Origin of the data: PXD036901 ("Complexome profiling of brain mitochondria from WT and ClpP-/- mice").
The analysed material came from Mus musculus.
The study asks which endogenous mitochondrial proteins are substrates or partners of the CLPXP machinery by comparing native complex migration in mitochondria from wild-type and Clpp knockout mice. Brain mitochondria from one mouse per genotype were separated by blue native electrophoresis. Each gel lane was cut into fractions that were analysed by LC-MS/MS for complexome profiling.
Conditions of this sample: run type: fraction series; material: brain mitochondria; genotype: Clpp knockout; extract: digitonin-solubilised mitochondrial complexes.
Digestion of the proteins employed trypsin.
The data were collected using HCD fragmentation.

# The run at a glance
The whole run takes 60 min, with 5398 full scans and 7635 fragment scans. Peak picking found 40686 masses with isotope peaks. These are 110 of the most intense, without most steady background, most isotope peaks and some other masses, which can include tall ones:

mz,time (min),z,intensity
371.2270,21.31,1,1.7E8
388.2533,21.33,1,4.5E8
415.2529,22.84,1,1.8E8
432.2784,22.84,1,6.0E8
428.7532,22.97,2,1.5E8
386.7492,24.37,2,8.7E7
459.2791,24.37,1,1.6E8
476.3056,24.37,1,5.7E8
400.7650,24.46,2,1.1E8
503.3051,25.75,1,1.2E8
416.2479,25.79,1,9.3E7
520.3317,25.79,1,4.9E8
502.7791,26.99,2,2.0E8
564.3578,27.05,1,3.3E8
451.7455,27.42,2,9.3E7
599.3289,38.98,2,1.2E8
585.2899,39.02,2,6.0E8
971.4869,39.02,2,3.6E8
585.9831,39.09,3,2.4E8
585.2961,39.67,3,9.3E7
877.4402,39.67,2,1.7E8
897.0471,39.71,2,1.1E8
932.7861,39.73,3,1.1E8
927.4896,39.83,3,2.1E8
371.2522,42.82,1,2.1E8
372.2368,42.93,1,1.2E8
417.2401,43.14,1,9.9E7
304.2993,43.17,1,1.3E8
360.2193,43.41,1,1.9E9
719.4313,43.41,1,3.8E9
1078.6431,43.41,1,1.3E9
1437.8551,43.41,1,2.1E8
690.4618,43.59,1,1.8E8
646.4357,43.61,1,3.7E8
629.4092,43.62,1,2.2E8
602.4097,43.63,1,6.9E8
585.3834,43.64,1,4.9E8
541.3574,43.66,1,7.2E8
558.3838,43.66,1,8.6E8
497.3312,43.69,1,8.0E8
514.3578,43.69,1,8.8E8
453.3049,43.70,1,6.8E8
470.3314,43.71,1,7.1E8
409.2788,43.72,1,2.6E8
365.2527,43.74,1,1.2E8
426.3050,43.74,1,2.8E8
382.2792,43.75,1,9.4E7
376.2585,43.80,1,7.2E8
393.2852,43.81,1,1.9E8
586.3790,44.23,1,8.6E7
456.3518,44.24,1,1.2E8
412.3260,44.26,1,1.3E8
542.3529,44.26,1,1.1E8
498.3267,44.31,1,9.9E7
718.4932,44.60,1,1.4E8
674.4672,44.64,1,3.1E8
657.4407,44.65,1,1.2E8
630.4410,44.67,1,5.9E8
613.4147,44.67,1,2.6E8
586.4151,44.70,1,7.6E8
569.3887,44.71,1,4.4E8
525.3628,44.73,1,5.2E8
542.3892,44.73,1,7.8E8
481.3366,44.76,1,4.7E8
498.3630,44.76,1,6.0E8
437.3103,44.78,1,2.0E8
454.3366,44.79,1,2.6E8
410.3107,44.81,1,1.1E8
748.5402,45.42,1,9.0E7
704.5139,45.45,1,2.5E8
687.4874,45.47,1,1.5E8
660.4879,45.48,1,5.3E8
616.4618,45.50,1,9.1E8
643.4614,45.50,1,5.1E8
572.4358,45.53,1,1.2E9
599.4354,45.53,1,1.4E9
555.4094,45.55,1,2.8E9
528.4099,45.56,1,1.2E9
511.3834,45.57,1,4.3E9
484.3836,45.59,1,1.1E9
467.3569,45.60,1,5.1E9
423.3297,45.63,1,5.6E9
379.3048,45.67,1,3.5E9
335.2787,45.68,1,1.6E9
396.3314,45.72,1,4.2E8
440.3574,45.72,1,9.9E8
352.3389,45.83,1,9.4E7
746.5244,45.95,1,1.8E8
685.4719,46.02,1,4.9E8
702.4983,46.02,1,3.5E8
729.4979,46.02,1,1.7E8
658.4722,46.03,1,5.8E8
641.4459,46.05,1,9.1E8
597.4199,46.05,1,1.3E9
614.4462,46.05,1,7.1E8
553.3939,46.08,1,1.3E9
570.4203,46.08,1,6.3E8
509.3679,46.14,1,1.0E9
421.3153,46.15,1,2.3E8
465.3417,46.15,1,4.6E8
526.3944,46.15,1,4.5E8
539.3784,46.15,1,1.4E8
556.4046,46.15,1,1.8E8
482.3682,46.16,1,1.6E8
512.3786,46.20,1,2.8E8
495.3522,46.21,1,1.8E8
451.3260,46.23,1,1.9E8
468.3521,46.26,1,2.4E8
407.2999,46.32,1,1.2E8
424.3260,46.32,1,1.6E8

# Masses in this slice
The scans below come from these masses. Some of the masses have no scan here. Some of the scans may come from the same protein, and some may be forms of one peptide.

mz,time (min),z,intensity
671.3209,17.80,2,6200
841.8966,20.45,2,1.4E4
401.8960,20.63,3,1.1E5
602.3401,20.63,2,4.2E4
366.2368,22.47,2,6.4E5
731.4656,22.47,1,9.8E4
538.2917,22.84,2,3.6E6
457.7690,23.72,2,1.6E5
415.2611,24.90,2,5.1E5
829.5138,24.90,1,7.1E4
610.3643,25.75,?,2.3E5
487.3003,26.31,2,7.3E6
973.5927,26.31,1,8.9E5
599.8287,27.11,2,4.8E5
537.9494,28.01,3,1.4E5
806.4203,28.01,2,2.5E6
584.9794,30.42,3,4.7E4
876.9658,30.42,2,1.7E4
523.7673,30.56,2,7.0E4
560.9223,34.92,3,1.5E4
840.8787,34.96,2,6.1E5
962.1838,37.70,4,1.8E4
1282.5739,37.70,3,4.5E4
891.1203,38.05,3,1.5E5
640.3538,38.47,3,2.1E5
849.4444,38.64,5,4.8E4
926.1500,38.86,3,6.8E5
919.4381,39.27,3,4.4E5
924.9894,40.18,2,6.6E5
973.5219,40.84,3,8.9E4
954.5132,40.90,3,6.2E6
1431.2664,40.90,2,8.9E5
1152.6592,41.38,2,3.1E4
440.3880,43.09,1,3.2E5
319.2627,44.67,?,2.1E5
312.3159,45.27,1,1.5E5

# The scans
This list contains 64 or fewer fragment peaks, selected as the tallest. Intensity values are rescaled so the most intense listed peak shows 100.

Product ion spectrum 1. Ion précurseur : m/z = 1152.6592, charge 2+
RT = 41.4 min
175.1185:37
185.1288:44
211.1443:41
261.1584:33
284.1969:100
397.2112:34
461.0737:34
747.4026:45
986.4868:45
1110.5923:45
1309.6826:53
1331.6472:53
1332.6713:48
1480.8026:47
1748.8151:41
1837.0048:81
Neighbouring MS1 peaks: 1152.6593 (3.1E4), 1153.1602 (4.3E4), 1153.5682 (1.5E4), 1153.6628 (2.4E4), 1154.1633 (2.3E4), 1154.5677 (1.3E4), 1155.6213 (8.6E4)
Sequence: ALVIAPLFGIAQGVYFIGIGER
Probability: 90%
Annotation:
  175.1185 y1
  185.1288 b2
  211.1443 internal PL
  261.1584 internal LF
  284.1969 b3
  1110.5923 y10
  1309.6826 y12
  1837.0048 y17

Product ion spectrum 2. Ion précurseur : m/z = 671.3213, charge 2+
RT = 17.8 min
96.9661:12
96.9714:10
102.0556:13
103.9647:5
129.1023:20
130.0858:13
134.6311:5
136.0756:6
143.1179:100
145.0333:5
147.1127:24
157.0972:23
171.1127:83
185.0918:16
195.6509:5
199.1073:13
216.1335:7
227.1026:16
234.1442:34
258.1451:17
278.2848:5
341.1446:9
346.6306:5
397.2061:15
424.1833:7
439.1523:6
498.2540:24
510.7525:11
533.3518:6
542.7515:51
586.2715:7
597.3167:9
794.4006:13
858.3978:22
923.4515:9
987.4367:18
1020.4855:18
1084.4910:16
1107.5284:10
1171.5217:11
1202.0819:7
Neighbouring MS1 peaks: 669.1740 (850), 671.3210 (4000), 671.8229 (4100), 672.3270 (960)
Sequence: AVSPENM(+15.99)VTYSK
Probability: 99%
Annotation:
  102.0556 immonium E
  129.1023 y1-H2O
  130.0858 y1-NH3
  136.0756 immonium Y
  143.1179 a2
  147.1127 y1
  157.0972 internal SP-CO
  171.1127 b2
  185.0918 internal SP
  199.1073 internal PE-CO
  216.1335 y2-H2O
  227.1026 internal PE
  234.1442 y2
  258.1451 b3
  341.1446 internal PEN
  397.2061 y3
  498.2540 y4
  510.7525 y9-CH4SO²⁺
  542.7515 y9²⁺
  586.2715 y10²⁺
  597.3167 y5
  794.4006 y7-CH4SO
  858.3978 y7
  987.4367 y8
  1084.4910 y9
  1107.5284 y10-CH4SO
  1171.5217 y10

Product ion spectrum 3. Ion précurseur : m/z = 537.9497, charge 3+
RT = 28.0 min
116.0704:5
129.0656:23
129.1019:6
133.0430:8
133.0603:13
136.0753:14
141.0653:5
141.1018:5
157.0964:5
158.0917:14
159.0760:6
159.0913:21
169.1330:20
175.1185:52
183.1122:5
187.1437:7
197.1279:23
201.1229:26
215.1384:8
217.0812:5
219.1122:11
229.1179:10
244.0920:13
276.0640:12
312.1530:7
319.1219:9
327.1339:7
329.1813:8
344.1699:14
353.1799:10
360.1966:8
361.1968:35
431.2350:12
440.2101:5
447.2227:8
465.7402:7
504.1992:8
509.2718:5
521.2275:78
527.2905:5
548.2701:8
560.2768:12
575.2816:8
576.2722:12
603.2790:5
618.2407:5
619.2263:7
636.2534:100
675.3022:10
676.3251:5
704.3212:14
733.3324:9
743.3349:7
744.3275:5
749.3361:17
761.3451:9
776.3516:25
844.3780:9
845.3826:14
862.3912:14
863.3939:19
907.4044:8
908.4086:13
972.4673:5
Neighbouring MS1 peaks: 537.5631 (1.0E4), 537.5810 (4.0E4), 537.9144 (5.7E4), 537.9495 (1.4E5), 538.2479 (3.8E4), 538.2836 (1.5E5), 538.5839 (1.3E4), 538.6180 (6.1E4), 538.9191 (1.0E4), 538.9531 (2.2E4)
Sequence: ELQVGIPVTDEAGQR
Probability: 99%
Annotation:
  158.0917 y1-NH3
  175.1185 y1
  215.1384 a2
  353.1799 b3-H2O
  360.1966 y3
  431.2350 y4
  509.2718 b5-H2O
  560.2768 y5
  675.3022 y6
  776.3516 y7
  972.4673 y9

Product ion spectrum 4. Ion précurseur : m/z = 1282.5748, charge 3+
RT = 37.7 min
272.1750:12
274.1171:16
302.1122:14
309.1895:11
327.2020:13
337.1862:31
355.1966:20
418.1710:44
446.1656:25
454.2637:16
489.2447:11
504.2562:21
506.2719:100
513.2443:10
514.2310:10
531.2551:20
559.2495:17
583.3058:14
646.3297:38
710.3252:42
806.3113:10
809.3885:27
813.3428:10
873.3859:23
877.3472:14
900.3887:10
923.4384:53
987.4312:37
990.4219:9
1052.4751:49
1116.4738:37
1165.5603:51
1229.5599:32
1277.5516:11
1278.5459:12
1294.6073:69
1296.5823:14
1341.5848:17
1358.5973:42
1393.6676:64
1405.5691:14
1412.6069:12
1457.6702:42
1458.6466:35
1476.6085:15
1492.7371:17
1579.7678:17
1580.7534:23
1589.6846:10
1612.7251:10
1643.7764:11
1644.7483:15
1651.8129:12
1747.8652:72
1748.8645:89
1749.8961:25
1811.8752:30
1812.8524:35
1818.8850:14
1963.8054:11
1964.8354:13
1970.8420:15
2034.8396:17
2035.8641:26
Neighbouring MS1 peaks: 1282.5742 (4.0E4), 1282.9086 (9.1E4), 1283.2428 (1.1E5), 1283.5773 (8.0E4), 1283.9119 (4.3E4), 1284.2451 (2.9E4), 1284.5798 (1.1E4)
Sequence: GSDWLGDQDAIHYM(+15.99)TEQAPASVVELENYGM(+15.99)PFSR
Probability: 90%
Annotation:
  355.1966 internal PASV
  418.1710 a4
  446.1656 b4
  454.2637 internal PASVV
  489.2447 y4-NH3
  506.2719 y4
  531.2551 a5
  559.2495 b5
  583.3058 internal PASVVE
  646.3297 y6-CH4SO
  710.3252 y6
  809.3885 y7-CH4SO
  873.3859 y7
  923.4384 y8-CH4SO
  987.4312 y8
  1052.4751 y9-CH4SO
  1116.4738 y9
  1165.5603 y10-CH4SO
  1229.5599 y10
  1277.5516 b12-H2O
  1278.5459 b12-NH3
  1294.6073 y11-CH4SO
  1341.5848 y11-NH3
  1358.5973 y11
  1393.6676 y12-CH4SO
  1457.6702 y12
  1492.7371 y13-CH4SO
  1579.7678 y14-CH4SO
  1643.7764 y14
  1747.8652 y16-CH4SO
  1748.8645 y16-CH4SO iso1
  1811.8752 y16
  1818.8850 y17-CH4SO
  1963.8054 b17
  1970.8420 b18-CH4SO
  2034.8396 b18

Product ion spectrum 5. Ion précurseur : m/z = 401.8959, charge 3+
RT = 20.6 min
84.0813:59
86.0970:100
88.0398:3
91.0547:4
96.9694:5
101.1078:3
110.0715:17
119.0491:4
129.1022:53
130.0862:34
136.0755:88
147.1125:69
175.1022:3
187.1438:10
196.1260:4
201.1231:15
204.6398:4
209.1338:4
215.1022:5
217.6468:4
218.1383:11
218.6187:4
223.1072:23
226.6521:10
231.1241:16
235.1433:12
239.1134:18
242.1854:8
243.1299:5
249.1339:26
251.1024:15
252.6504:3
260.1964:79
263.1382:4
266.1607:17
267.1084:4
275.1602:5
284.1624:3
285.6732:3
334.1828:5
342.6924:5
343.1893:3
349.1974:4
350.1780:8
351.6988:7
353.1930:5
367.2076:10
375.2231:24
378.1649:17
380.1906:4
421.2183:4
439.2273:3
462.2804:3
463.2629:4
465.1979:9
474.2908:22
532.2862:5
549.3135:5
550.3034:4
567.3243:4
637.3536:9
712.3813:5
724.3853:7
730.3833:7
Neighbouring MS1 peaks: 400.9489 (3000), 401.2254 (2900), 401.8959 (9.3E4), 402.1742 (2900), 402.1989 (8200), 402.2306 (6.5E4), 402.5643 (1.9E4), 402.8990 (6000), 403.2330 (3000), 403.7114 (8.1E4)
Sequence: KHTLSYVDIK
Probability: 99%
Annotation:
  84.0813 immonium K-NH3
  86.0970 immonium L/I
  88.0398 immonium D
  101.1078 a1
  110.0715 immonium H
  129.1022 y1-H2O
  130.0862 y1-NH3
  136.0755 immonium Y
  147.1125 y1
  175.1022 b3-H2O²⁺
  201.1231 internal LS
  215.1022 internal VD
  223.1072 internal SY-CO
  235.1433 internal YV-CO
  239.1134 internal HT
  242.1854 y2-H2O
  249.1339 b2-NH3
  251.1024 internal SY
  260.1964 y2
  263.1382 internal YV
  266.1607 b2
  275.1602 b5-H2O²⁺
  284.1624 b5²⁺
  349.1974 b3-H2O
  350.1780 b3-NH3
  367.2076 b3
  375.2231 y3
  378.1649 internal YVD
  439.2273 internal HTLS
  462.2804 b4-H2O
  463.2629 b4-NH3
  465.1979 internal SYVD
  474.2908 y4
  549.3135 b5-H2O
  567.3243 b5
  637.3536 y5
  712.3813 b6-H2O
  724.3853 y6
  730.3833 b6

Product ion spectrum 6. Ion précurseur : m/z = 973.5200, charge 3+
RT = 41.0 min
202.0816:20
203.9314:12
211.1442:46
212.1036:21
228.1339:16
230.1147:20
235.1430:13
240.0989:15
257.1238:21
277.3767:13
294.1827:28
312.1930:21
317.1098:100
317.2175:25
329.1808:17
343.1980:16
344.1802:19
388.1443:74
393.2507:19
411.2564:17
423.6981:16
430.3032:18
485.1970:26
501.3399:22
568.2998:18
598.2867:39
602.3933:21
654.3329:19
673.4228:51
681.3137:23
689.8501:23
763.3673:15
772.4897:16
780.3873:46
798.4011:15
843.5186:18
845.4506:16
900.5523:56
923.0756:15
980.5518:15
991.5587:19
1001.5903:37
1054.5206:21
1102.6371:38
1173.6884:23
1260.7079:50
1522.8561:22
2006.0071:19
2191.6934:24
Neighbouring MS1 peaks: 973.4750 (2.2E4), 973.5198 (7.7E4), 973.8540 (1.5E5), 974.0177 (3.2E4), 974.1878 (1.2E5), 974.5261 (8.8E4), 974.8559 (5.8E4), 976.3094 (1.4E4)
Sequence: (+57.02)-SGDAPITVQQLGTAYVSATTGAVATALGLK
Probability: 75%
Annotation:
  202.0816 b2
  211.1442 internal PI
  212.1036 internal GTA-H2O
  228.1339 internal VQ
  230.1147 internal GTA
  257.1238 internal QQ
  294.1827 internal PIT-H2O
  312.1930 internal PIT
  317.1098 b3
  317.2175 y3
  329.1808 internal TVQ
  343.1980 internal LGTA
  388.1443 b4
  430.3032 y4
  485.1970 b5
  501.3399 y5
  598.2867 b6
  602.3933 y6
  673.4228 y7
  681.3137 b7-H2O
  772.4897 y8
  780.3873 b8-H2O
  798.4011 b8
  843.5186 y9
  900.5523 y10
  1001.5903 y11
  1054.5206 b10
  1102.6371 y12
  1173.6884 y13
  1260.7079 y14
  1522.8561 y16

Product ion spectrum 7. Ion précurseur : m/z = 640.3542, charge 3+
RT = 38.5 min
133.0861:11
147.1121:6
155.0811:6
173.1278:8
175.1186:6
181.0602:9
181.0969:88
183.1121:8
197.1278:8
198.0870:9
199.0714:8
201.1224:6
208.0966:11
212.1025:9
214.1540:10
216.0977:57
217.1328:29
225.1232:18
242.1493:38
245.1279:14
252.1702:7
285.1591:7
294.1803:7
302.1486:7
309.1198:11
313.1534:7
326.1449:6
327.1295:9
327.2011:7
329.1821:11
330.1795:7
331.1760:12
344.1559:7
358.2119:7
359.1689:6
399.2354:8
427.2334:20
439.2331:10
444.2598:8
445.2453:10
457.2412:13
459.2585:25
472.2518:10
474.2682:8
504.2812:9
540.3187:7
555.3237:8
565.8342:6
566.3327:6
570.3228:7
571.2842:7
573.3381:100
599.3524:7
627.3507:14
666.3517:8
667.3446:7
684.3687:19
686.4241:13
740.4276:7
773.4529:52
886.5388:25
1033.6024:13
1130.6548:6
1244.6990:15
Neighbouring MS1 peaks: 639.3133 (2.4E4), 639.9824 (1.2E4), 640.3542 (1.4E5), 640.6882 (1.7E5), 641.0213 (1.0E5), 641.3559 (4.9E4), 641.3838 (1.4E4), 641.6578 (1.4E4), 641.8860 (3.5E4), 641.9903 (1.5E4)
Sequence: unidentified

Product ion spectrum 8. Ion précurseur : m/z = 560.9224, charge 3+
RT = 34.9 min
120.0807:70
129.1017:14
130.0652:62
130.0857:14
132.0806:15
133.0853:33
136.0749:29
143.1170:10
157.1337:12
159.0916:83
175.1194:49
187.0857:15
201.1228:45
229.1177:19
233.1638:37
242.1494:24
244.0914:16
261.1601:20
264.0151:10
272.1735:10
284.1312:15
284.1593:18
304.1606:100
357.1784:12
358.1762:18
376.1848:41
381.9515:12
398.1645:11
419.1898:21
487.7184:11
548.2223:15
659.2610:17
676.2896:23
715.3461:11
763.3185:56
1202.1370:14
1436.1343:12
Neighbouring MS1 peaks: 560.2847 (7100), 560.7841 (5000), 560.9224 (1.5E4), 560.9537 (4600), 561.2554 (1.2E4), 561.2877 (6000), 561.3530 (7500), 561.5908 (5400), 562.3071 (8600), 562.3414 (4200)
Sequence: IFDLQDWSQEDER
Probability: 99%
Annotation:
  120.0807 immonium F
  159.0916 immonium W
  175.1194 y1
  201.1228 internal DL-CO
  229.1177 internal DL
  233.1638 a2
  242.1494 internal LQ
  244.0914 internal QD
  261.1601 b2
  304.1606 y2
  357.1784 internal DLQ
  358.1762 b3-H2O
  376.1848 b3
  419.1898 y3
  548.2223 y4
  659.2610 y5-NH3
  676.2896 y5
  763.3185 y6

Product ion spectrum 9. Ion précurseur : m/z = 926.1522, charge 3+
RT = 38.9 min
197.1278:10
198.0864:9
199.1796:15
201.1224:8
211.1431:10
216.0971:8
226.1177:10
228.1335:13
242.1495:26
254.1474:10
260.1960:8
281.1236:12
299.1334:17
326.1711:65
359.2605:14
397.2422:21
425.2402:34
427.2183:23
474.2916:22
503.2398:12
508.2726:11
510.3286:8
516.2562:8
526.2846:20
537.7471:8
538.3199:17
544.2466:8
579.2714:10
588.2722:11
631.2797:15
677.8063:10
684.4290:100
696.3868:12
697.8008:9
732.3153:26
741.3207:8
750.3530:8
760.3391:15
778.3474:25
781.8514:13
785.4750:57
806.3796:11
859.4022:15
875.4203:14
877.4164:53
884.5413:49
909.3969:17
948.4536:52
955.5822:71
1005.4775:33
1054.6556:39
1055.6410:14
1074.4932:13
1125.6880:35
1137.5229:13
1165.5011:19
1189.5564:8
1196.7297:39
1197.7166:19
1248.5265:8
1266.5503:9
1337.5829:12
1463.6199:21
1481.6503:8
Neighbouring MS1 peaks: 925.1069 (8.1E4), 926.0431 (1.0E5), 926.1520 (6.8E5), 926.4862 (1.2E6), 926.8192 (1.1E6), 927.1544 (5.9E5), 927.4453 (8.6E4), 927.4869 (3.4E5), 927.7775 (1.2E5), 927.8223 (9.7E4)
Sequence: ASFTHSFVAGC(+57.02)TAGSVAAVAVTPLDVLK
Probability: 99%
Annotation:
  198.0864 internal AGS-H2O
  201.1224 internal VT
  211.1431 internal PL
  216.0971 internal AGS
  228.1335 internal VAG
  242.1495 internal VAA
  260.1960 y2
  326.1711 internal PLD
  359.2605 y3
  425.2402 internal PLDV
  427.2183 internal TPLD
  474.2916 y4
  503.2398 b10²⁺
  516.2562 a5
  538.3199 internal PLDVL
  544.2466 b5
  631.2797 b6
  684.4290 y6
  697.8008 b14²⁺
  732.3153 b15-H2O²⁺
  741.3207 b15²⁺
  750.3530 a7
  760.3391 b7-H2O
  778.3474 b7
  781.8514 b16-H2O²⁺
  785.4750 y7
  859.4022 b8-H2O
  877.4164 b8
  884.5413 y8
  948.4536 b9
  955.5822 y9
  1005.4775 b10
  1054.6556 y10
  1125.6880 y11
  1165.5011 b11
  1196.7297 y12
  1248.5265 b12-H2O
  1266.5503 b12
  1337.5829 b13
  1463.6199 b15-H2O
  1481.6503 b15

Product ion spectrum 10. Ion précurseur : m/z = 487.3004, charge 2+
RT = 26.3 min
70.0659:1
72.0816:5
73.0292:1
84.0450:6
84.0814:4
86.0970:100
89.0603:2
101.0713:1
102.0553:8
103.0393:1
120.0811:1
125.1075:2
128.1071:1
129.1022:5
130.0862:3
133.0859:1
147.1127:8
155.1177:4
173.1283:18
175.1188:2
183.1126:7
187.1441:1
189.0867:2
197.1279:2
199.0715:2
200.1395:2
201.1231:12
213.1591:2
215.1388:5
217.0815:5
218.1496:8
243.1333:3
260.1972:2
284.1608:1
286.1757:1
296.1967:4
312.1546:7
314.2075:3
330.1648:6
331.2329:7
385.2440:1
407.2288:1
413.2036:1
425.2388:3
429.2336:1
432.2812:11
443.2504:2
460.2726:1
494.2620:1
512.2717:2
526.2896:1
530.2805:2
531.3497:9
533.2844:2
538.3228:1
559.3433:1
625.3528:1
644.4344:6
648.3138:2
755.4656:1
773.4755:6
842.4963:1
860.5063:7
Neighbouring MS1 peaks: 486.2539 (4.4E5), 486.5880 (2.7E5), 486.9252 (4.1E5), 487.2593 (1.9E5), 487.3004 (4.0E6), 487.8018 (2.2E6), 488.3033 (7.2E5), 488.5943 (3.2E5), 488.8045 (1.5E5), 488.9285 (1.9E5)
Sequence: LSEIVTLAK
Probability: 99%
Annotation:
  72.0816 immonium V
  84.0450 immonium E-H2O
  84.0814 immonium K-NH3
  86.0970 immonium L/I
  102.0553 immonium E
  129.1022 y1-H2O
  130.0862 y1-NH3
  147.1127 y1
  173.1283 a2
  183.1126 b2-H2O
  187.1441 internal TL-CO
  189.0867 internal SE-CO
  197.1279 internal TL-H2O
  199.0715 internal SE-H2O
  200.1395 y2-H2O
  201.1231 b2
  213.1591 internal IV
  215.1388 internal TL
  217.0815 internal SE
  218.1496 y2
  243.1333 internal EI
  286.1757 internal TLA
  312.1546 b3-H2O
  314.2075 y3-NH3
  330.1648 b3
  331.2329 y3
  385.2440 internal VTLA
  425.2388 b4-H2O
  429.2336 internal SEIV
  432.2812 y4
  443.2504 b4
  531.3497 y5
  625.3528 b6-H2O
  644.4344 y6
  755.4656 y7-H2O
  773.4755 y7
  842.4963 y8-H2O
  860.5063 y8

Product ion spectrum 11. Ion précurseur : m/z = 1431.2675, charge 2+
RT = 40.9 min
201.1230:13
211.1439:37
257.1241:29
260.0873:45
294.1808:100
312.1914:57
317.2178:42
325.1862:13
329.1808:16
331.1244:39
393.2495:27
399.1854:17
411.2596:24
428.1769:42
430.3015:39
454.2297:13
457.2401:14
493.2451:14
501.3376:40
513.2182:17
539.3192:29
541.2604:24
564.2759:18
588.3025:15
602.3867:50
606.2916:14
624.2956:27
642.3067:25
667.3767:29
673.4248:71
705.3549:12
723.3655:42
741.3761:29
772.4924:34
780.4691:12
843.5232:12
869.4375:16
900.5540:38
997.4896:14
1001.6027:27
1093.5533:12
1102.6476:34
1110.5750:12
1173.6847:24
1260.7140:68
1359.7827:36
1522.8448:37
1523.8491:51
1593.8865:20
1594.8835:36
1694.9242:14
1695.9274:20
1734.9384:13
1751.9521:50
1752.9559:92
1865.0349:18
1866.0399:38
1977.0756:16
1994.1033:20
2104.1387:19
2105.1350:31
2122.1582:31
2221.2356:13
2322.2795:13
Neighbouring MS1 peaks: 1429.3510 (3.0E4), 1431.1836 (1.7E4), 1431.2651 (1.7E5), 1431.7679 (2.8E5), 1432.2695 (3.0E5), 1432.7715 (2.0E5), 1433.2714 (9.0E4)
Sequence: SGDAPITVQQLGTAYVSATTGAVATALGLK
Probability: 99%
Annotation:
  201.1230 internal TV
  211.1439 internal PI
  257.1241 internal QQ
  260.0873 b3
  294.1808 internal PIT-H2O
  312.1914 internal PIT
  317.2178 y3
  329.1808 internal TVQ
  331.1244 b4
  411.2596 internal PITV
  428.1769 b5
  430.3015 y4
  457.2401 internal TVQQ
  501.3376 y5
  539.3192 internal PITVQ
  541.2604 b6
  602.3867 y6
  624.2956 b7-H2O
  642.3067 b7
  667.3767 internal PITVQQ
  673.4248 y7
  723.3655 b8-H2O
  741.3761 b8
  772.4924 y8
  843.5232 y9
  869.4375 b9
  900.5540 y10
  997.4896 b10
  1001.6027 y11
  1093.5533 b11-NH3
  1102.6476 y12
  1110.5750 b11
  1173.6847 y13
  1260.7140 y14
  1359.7827 y15
  1522.8448 y16
  1523.8491 y16 iso1
  1593.8865 y17
  1594.8835 y17 iso1
  1694.9242 y18
  1695.9274 y18 iso1
  1734.9384 y19-NH3
  1751.9521 y19
  1752.9559 y19 iso1
  1865.0349 y20
  1866.0399 y20 iso1
  2104.1387 y22-NH3
  2105.1350 y22-NH3 iso1

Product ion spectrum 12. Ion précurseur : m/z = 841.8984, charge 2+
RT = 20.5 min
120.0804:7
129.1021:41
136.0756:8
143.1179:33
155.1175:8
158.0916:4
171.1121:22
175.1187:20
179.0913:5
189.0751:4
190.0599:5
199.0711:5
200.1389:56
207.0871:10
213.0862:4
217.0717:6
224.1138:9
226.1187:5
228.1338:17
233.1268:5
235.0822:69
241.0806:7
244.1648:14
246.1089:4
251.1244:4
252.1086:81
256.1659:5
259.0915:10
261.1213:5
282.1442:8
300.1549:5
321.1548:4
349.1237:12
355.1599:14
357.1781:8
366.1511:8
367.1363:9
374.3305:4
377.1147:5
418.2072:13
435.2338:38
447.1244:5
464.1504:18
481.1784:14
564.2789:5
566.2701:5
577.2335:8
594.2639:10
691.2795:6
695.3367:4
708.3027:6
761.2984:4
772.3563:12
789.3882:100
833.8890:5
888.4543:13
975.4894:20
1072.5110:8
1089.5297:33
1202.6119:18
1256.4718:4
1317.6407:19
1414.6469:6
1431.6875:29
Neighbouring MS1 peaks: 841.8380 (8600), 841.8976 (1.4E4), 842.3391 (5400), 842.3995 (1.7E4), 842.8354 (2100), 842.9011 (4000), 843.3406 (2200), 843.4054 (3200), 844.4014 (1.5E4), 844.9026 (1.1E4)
Sequence: NHNDLNSVPQEPYR
Probability: 99%
Annotation:
  136.0756 immonium Y
  158.0916 y1-NH3
  175.1187 y1
  200.1389 internal LN-CO
  224.1138 a2
  226.1187 internal PQ
  228.1338 internal LN
  233.1268 internal PY-CO
  235.0822 b2-NH3
  252.1086 b2
  261.1213 internal PY
  321.1548 y2-NH3
  349.1237 b3-NH3
  355.1599 internal PQE
  366.1511 b3
  367.1363 internal HND
  418.2072 y3-NH3
  435.2338 y3
  464.1504 b4-NH3
  481.1784 b4
  564.2789 y4
  566.2701 a5
  577.2335 b5-NH3
  594.2639 b5
  691.2795 b6-NH3
  708.3027 b6
  772.3563 y6-NH3
  789.3882 y6
  888.4543 y7
  975.4894 y8
  1072.5110 y9-NH3
  1089.5297 y9
  1202.6119 y10
  1317.6407 y11
  1414.6469 y12-NH3
  1431.6875 y12

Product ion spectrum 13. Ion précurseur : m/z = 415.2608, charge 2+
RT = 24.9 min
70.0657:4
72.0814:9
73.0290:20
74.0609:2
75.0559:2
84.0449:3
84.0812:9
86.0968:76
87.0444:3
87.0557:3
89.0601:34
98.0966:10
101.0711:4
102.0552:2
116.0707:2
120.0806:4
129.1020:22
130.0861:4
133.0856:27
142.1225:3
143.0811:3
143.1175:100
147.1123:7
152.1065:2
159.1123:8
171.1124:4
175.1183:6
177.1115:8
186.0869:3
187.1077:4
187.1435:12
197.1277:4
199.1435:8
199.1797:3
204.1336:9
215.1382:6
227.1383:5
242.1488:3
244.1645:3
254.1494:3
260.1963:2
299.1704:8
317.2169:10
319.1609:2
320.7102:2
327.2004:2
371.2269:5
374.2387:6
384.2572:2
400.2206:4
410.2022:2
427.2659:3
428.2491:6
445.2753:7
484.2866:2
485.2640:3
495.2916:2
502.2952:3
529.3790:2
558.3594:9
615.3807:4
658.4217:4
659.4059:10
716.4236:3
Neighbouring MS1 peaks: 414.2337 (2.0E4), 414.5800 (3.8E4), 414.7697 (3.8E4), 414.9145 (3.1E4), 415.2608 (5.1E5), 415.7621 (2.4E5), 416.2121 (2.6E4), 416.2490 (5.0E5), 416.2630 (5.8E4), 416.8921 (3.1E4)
Sequence: LANTIIGK
Probability: 90%
Annotation:
  74.0609 immonium T
  84.0812 immonium K-NH3
  86.0968 immonium L/I
  87.0557 immonium N
  129.1020 y1-H2O
  130.0861 y1-NH3
  147.1123 y1
  187.1077 y2-NH3
  204.1336 y2
  299.1704 b3
  317.2169 y3
  400.2206 b4
  495.2916 b5-H2O
  716.4236 y7

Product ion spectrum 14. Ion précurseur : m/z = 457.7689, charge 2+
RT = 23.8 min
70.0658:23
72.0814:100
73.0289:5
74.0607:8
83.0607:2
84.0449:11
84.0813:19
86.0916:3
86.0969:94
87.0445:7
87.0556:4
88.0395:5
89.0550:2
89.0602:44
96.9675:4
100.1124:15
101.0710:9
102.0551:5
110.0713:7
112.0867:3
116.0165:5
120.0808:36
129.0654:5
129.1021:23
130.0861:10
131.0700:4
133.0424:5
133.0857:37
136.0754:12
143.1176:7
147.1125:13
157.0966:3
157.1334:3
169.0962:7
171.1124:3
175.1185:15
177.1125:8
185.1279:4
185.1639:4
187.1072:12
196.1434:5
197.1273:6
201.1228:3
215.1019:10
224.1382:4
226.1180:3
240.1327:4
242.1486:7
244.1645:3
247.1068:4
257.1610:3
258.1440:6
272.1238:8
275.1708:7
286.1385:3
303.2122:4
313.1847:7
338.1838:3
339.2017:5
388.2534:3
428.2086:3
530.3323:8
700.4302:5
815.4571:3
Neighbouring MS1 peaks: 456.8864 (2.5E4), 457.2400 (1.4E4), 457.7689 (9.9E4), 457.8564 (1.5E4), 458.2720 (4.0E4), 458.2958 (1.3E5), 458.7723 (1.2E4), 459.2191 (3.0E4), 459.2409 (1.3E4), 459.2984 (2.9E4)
Sequence: VDGLAALQK
Probability: 99%
Annotation:
  72.0814 immonium V
  84.0449 immonium Q-NH3
  84.0813 immonium K-NH3
  86.0969 immonium L/I
  88.0395 immonium D
  101.0710 immonium Q
  129.1021 y1-H2O
  130.0861 y1-NH3
  147.1125 y1
  187.1072 a2
  215.1019 b2
  242.1486 internal GLA
  257.1610 y2-H2O
  258.1440 y2-NH3
  272.1238 b3
  275.1708 y2
  286.1385 internal DGL
  313.1847 internal ALQ
  388.2534 y3
  530.3323 y5
  700.4302 y7
  815.4571 y8

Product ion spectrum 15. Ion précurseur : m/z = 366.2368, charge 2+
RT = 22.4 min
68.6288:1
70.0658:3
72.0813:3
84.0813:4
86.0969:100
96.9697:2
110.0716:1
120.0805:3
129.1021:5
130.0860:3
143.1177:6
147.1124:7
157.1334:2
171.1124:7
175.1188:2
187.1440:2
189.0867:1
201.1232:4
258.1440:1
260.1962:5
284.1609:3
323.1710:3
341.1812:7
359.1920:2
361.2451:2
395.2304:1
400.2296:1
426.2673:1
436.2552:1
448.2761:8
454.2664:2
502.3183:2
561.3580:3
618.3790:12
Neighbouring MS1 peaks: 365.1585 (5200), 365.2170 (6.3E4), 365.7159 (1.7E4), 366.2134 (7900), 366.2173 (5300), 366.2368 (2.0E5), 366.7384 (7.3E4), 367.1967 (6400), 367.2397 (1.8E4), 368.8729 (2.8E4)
Sequence: LGISTIK
Probability: 99%
Annotation:
  84.0813 immonium K-NH3
  86.0969 immonium L/I
  129.1021 y1-H2O
  130.0860 y1-NH3
  143.1177 a2
  147.1124 y1
  171.1124 b2
  189.0867 internal ST
  201.1232 internal IS
  258.1440 internal GIS
  260.1962 y2
  359.1920 internal GIST
  361.2451 y3
  448.2761 y4
  454.2664 b5-H2O
  561.3580 y5
  618.3790 y6

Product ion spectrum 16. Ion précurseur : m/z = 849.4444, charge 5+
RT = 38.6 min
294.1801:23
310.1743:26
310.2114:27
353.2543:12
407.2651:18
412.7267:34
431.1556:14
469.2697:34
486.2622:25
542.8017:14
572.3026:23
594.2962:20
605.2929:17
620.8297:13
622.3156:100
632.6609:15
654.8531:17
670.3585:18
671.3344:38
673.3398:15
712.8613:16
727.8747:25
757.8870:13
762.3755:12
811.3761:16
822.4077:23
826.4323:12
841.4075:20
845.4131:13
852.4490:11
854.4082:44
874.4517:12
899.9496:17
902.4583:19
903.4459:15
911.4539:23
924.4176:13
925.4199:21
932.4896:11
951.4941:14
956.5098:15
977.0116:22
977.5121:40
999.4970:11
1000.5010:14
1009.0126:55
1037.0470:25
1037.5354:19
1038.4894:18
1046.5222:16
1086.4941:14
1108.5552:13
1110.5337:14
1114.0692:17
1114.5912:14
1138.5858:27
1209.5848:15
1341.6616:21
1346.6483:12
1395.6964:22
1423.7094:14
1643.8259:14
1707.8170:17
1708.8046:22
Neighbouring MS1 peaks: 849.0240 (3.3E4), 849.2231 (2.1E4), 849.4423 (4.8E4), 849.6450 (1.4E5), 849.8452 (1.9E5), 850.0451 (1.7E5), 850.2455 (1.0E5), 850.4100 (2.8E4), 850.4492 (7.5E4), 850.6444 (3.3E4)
Sequence: (+57.02)-LPGISETAMIFAGVDVTKEPIPVLPTVHYNM(+15.99)GGIPTNYK
Probability: 30%
Annotation:
  310.1743 y2
  310.2114 internal IPV
  407.2651 internal PIPV
  605.2929 y5-NH3
  622.3156 y5
  822.4077 y15-CH4SO²⁺
  826.4323 b8
  845.4131 y15-H2O²⁺
  854.4082 y15²⁺
  951.4941 y17-H2O²⁺
  1000.5010 b19-NH3²⁺
  1009.0126 b19²⁺
  1046.5222 y10-CH4SO
  1110.5337 y10
  1114.0692 b21²⁺
  1209.5848 y11-CH4SO
  1346.6483 y12-CH4SO
  1707.8170 y15

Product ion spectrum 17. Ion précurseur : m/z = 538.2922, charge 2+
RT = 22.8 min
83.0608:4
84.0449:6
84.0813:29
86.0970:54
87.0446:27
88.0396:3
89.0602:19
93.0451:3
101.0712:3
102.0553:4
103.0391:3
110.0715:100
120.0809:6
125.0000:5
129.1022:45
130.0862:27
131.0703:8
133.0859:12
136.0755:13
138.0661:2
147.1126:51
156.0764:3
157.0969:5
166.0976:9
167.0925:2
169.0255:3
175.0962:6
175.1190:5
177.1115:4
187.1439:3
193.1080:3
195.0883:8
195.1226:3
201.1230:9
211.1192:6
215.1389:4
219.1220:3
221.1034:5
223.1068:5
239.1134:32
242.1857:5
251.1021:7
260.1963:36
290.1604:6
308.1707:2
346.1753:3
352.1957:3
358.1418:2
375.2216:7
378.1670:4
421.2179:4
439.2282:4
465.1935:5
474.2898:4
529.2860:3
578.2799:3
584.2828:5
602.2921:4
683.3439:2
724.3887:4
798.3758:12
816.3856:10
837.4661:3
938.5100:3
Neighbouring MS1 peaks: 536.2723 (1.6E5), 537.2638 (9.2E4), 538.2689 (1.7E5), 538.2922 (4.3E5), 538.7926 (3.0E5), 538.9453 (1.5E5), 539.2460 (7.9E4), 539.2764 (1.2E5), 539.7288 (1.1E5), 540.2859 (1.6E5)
Compared with scan 5, the neutral mass is about 128.10 Da lighter. Recurring here: scan 5's y1, y2, y3, y4 and y6. Moved by the same mass: scan 5's b3 to 239.1134 (b2 here), b5 to 439.2282 (b4 here), b6 to 602.2921 (b5 here).
Sequence: HTLSYVDIK
Probability: 99%
Annotation:
  84.0813 immonium K-NH3
  86.0970 immonium L/I
  88.0396 immonium D
  110.0715 immonium H
  129.1022 y1-H2O
  130.0862 y1-NH3
  136.0755 immonium Y
  147.1126 y1
  187.1439 internal TL-CO
  201.1230 internal LS
  211.1192 a2
  215.1389 internal TL
  221.1034 b2-H2O
  223.1068 internal SY-CO
  239.1134 b2
  242.1857 y2-H2O
  251.1021 internal SY
  260.1963 y2
  352.1957 b3
  375.2216 y3
  378.1670 internal YVD
  421.2179 b4-H2O
  439.2282 b4
  465.1935 internal SYVD
  474.2898 y4
  529.2860 prec-H2O²⁺
  584.2828 b5-H2O
  602.2921 b5
  683.3439 b6-H2O
  724.3887 y6
  798.3758 b7-H2O
  816.3856 b7
  837.4661 y7
  938.5100 y8

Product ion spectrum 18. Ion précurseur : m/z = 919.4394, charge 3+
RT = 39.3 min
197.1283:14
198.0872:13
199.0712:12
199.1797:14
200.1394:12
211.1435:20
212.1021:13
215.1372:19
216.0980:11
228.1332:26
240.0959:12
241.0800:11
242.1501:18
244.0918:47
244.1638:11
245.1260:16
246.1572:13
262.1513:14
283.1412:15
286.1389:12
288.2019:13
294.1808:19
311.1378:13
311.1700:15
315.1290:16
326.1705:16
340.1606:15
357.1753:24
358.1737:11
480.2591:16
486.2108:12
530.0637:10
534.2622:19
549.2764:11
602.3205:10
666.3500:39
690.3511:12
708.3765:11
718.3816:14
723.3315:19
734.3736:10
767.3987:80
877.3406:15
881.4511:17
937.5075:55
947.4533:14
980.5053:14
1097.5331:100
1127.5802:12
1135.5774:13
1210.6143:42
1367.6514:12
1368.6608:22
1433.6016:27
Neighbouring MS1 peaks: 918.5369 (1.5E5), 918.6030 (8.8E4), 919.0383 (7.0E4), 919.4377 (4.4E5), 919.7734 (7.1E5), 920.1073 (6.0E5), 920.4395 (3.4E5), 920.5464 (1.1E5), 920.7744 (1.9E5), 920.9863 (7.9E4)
Sequence: ADQELLM(+15.99)YSHDNIIC(+57.02)GITSVAFSR
Probability: 90%
Annotation:
  245.1260 y2-NH3
  262.1513 y2
  315.1290 b3
  480.2591 y4
  549.2764 y10²⁺
  666.3500 y6
  767.3987 y7
  937.5075 y9
  1097.5331 y10
  1210.6143 y11
  1433.6016 b12

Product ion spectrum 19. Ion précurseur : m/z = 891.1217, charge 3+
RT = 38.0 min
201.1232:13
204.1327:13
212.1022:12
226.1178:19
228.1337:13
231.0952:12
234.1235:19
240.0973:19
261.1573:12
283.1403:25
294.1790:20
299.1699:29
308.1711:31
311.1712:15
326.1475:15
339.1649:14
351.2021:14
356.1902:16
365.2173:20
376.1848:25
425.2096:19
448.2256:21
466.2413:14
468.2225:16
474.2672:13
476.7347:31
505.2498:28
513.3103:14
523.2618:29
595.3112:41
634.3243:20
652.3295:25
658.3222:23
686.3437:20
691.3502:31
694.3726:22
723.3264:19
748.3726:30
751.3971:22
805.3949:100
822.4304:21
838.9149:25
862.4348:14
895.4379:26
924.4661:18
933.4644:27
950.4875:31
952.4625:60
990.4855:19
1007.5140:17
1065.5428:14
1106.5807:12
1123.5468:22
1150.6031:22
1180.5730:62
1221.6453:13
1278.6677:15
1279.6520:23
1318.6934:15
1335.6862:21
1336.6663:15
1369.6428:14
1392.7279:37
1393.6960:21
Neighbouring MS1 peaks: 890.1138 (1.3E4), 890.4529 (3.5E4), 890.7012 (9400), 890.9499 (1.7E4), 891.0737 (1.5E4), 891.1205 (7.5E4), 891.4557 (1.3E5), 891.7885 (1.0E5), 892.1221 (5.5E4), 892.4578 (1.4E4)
Sequence: (+57.02)-LHGGTPANFLDVGGGATVQQVTEAFK
Probability: 35%
Other candidates: LH(+57.02)GGTPANFLDVGGGATVQQVTEAFK [35%]
Annotation for the leading candidate:
  201.1232 internal TV
  228.1337 internal VQ
  231.0952 internal TE
  261.1573 internal FL
  283.1403 internal PAN
  294.1790 y2
  308.1711 b2
  356.1902 internal VQQ
  365.2173 y3
  376.1848 internal FLD
  468.2225 b9-NH3²⁺
  476.7347 b9²⁺
  505.2498 b5-H2O
  523.2618 b5
  595.3112 y5
  658.3222 internal PANFLD
  691.3502 b7
  694.3726 y6
  805.3949 b8
  822.4304 y7
  924.4661 a9
  933.4644 y8-NH3
  950.4875 y8
  952.4625 b9
  1065.5428 b10
  1150.6031 y10
  1180.5730 b11
  1221.6453 y11
  1278.6677 y12
  1279.6520 b12
  1335.6862 y13
  1336.6663 b13
  1392.7279 y14
  1393.6960 b14

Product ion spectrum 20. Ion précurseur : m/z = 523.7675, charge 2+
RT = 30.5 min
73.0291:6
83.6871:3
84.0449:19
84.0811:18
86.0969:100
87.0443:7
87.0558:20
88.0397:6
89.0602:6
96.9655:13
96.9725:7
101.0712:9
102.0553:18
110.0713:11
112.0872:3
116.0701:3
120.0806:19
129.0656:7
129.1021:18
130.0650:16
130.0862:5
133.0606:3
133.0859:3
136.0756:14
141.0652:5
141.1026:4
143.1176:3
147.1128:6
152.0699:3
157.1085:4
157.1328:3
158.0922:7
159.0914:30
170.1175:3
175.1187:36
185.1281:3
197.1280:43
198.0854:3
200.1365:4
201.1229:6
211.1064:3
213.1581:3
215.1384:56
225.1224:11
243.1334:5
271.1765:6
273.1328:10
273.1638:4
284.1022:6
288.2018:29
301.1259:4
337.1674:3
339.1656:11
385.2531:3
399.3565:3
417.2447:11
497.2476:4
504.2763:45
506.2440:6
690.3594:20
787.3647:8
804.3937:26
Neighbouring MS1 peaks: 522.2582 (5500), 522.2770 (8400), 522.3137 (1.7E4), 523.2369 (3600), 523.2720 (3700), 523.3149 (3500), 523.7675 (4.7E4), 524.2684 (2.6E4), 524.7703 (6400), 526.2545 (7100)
Sequence: ELNWSELR
Probability: 99%
Annotation:
  84.0449 immonium E-H2O
  86.0969 immonium L/I
  87.0558 immonium N
  102.0553 a1
  112.0872 immonium R-NH3
  157.1085 y1-H2O
  158.0922 y1-NH3
  159.0914 immonium W
  175.1187 y1
  215.1384 a2
  225.1224 b2-H2O
  243.1334 b2
  271.1765 y2-NH3
  288.2018 y2
  337.1674 y5-NH3²⁺
  339.1656 b3-H2O
  417.2447 y3
  504.2763 y4
  690.3594 y5
  787.3647 y6-NH3
  804.3937 y6

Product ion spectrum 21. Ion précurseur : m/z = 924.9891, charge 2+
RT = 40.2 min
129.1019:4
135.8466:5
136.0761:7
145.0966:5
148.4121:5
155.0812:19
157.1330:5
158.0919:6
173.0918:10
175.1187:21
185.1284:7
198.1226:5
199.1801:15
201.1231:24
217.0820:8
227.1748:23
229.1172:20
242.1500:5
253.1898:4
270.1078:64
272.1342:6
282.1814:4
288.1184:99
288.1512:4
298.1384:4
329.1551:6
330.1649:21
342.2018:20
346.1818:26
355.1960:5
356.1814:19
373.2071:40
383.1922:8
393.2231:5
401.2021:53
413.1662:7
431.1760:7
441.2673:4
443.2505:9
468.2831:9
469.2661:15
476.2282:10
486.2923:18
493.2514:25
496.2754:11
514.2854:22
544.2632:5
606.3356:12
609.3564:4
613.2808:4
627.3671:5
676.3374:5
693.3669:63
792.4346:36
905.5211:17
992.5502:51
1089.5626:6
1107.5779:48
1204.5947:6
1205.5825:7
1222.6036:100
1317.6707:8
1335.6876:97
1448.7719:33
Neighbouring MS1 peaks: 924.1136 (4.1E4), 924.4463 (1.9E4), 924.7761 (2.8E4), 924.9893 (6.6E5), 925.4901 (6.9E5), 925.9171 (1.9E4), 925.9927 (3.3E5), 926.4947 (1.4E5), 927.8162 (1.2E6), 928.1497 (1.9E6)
Sequence: ATDLLLDDSLVSLFGNR
Probability: 99%
Annotation:
  145.0966 a2
  155.0812 b2-H2O
  158.0919 y1-NH3
  173.0918 b2
  175.1187 y1
  199.1801 internal LL-CO
  201.1231 internal SL
  217.0820 internal TD
  227.1748 internal LL
  229.1172 internal DL
  270.1078 b3-H2O
  272.1342 y2-NH3
  288.1184 b3
  329.1551 y3-NH3
  330.1649 internal TDL
  342.2018 internal DLL
  346.1818 y3
  373.2071 a4
  383.1922 b4-H2O
  401.2021 b4
  431.1760 internal LDDS
  443.2505 internal TDLL
  476.2282 y4-NH3
  486.2923 a5
  493.2514 y4
  496.2754 b5-H2O
  514.2854 b5
  606.3356 y5
  609.3564 b6-H2O
  627.3671 b6
  676.3374 y6-NH3
  693.3669 y6
  792.4346 y7
  905.5211 y8
  992.5502 y9
  1089.5626 y10-H2O
  1107.5779 y10
  1204.5947 y11-H2O
  1205.5825 y11-NH3
  1222.6036 y11
  1317.6707 y12-H2O
  1335.6876 y12
  1448.7719 y13

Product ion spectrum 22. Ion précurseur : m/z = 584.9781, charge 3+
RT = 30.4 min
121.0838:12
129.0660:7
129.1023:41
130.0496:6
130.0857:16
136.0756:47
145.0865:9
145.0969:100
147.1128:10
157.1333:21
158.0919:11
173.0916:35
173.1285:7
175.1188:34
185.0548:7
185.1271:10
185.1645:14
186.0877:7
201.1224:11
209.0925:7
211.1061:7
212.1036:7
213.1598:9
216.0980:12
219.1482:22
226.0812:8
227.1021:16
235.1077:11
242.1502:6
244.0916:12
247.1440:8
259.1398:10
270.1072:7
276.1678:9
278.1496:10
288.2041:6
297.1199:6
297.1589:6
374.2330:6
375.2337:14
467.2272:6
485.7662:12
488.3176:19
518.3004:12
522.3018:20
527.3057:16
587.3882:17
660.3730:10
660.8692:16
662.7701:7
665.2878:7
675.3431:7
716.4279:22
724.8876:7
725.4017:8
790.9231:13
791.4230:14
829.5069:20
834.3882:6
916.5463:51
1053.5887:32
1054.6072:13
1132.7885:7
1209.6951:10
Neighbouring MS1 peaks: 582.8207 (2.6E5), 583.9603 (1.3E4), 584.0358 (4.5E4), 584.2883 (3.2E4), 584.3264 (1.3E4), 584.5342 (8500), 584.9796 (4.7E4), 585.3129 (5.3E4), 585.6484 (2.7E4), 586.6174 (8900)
Sequence: TANEQGVHSLEVLVTR
Probability: 99%
Annotation:
  145.0969 a2
  158.0919 y1-NH3
  173.0916 b2
  173.1285 internal SL-CO
  175.1188 y1
  185.1645 internal VL-CO
  186.0877 internal AN
  201.1224 internal SL
  213.1598 internal VL
  216.0980 internal NE-CO
  226.0812 internal NE-H2O
  244.0916 internal NE
  259.1398 a3
  270.1072 b3-NH3
  276.1678 y2
  375.2337 y3
  467.2272 internal HSLE
  488.3176 y4
  518.3004 y9-H2O²⁺
  527.3057 y9²⁺
  587.3882 y5
  660.3730 y12-H2O²⁺
  660.8692 y12-NH3²⁺
  716.4279 y6
  724.8876 y13-H2O²⁺
  790.9231 y14²⁺
  791.4230 y14²⁺ iso1
  829.5069 y7
  916.5463 y8
  1209.6951 y11

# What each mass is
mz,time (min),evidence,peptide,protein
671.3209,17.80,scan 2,AVSPENM(+15.99)VTYSK,Cd200
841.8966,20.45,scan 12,NHNDLNSVPQEPYR,Gaa
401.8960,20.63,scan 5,KHTLSYVDIK,Sdha
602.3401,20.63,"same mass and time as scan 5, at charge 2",KHTLSYVDIK,Sdha
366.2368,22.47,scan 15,LGISTIK,Gatm
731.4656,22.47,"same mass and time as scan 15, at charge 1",LGISTIK,Gatm
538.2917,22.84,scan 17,HTLSYVDIK,Sdha
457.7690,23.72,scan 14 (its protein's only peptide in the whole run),VDGLAALQK,Slc25a35 (rests on one peptide)
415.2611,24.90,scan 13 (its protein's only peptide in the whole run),LANTIIGK,Spin2c (rests on one peptide)
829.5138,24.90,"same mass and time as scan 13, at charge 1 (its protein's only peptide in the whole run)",LANTIIGK,Spin2c (rests on one peptide)
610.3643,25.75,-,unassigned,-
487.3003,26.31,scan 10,LSEIVTLAK,Sucla2
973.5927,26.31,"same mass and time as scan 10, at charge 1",LSEIVTLAK,Sucla2
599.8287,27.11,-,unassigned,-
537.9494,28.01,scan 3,ELQVGIPVTDEAGQR,Sfxn3
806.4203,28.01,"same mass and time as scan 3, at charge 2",ELQVGIPVTDEAGQR,Sfxn3
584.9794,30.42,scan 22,TANEQGVHSLEVLVTR,Clpb
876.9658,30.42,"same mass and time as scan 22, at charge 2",TANEQGVHSLEVLVTR,Clpb
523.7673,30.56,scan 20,ELNWSELR,Gpd2
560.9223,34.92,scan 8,IFDLQDWSQEDER,Sucla2
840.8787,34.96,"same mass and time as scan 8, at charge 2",IFDLQDWSQEDER,Sucla2
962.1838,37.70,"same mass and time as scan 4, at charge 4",GSDWLGDQDAIHYM(+15.99)TEQAPASVVELENYGM(+15.99)PFSR,Sdha
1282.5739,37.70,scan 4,GSDWLGDQDAIHYM(+15.99)TEQAPASVVELENYGM(+15.99)PFSR,Sdha
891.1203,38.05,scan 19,(+57.02)-LHGGTPANFLDVGGGATVQQVTEAFK (only a guess),"Sucla2, if the peptide is right"
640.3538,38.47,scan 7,unassigned,-
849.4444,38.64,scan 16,(+57.02)-LPGISETAMIFAGVDVTKEPIPVLPTVHYNM(+15.99)GGIPTNYK (only a guess),"Sdha, if the peptide is right"
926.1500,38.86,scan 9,ASFTHSFVAGC(+57.02)TAGSVAAVAVTPLDVLK,Slc25a18
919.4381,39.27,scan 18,ADQELLM(+15.99)YSHDNIIC(+57.02)GITSVAFSR,Gnb2
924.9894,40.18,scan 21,ATDLLLDDSLVSLFGNR,Prdx5
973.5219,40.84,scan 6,(+57.02)-SGDAPITVQQLGTAYVSATTGAVATALGLK (uncertain),"Sfxn3, if the peptide is right"
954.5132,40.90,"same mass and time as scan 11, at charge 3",SGDAPITVQQLGTAYVSATTGAVATALGLK,Sfxn3
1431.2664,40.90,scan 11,SGDAPITVQQLGTAYVSATTGAVATALGLK,Sfxn3
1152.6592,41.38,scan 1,ALVIAPLFGIAQGVYFIGIGER,Slc25a18
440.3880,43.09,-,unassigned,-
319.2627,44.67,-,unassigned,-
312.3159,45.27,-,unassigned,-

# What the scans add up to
- Scans 1 and 9: 2 peptides of Mitochondrial glutamate carrier 2 (Slc25a18, Q9DB41). These scans cover residues 224-251 and 293-314 of its 320 residues.
- Scans 3 and 11: 2 peptides of Sideroflexin-3 (Sfxn3, Q91V61). These scans cover residues 136-165 and 199-213 of its 321 residues. Scan 6 may belong here too.
- Scans 4, 5 and 17: 3 peptides of Succinate dehydrogenase [ubiquinone] flavoprotein subunit, mitochondrial (Sdha, Q8K2B3). These scans cover residues 129-162 and 624-633 of its 664 residues. Scan 16 may belong here too.
- Scans 8 and 10: 2 peptides of Succinate--CoA ligase [ADP-forming] subunit beta, mitochondrial (Sucla2, Q9Z2I9). These scans cover residues 288-300 and 443-451 of its 463 residues. Scan 19 may belong here too.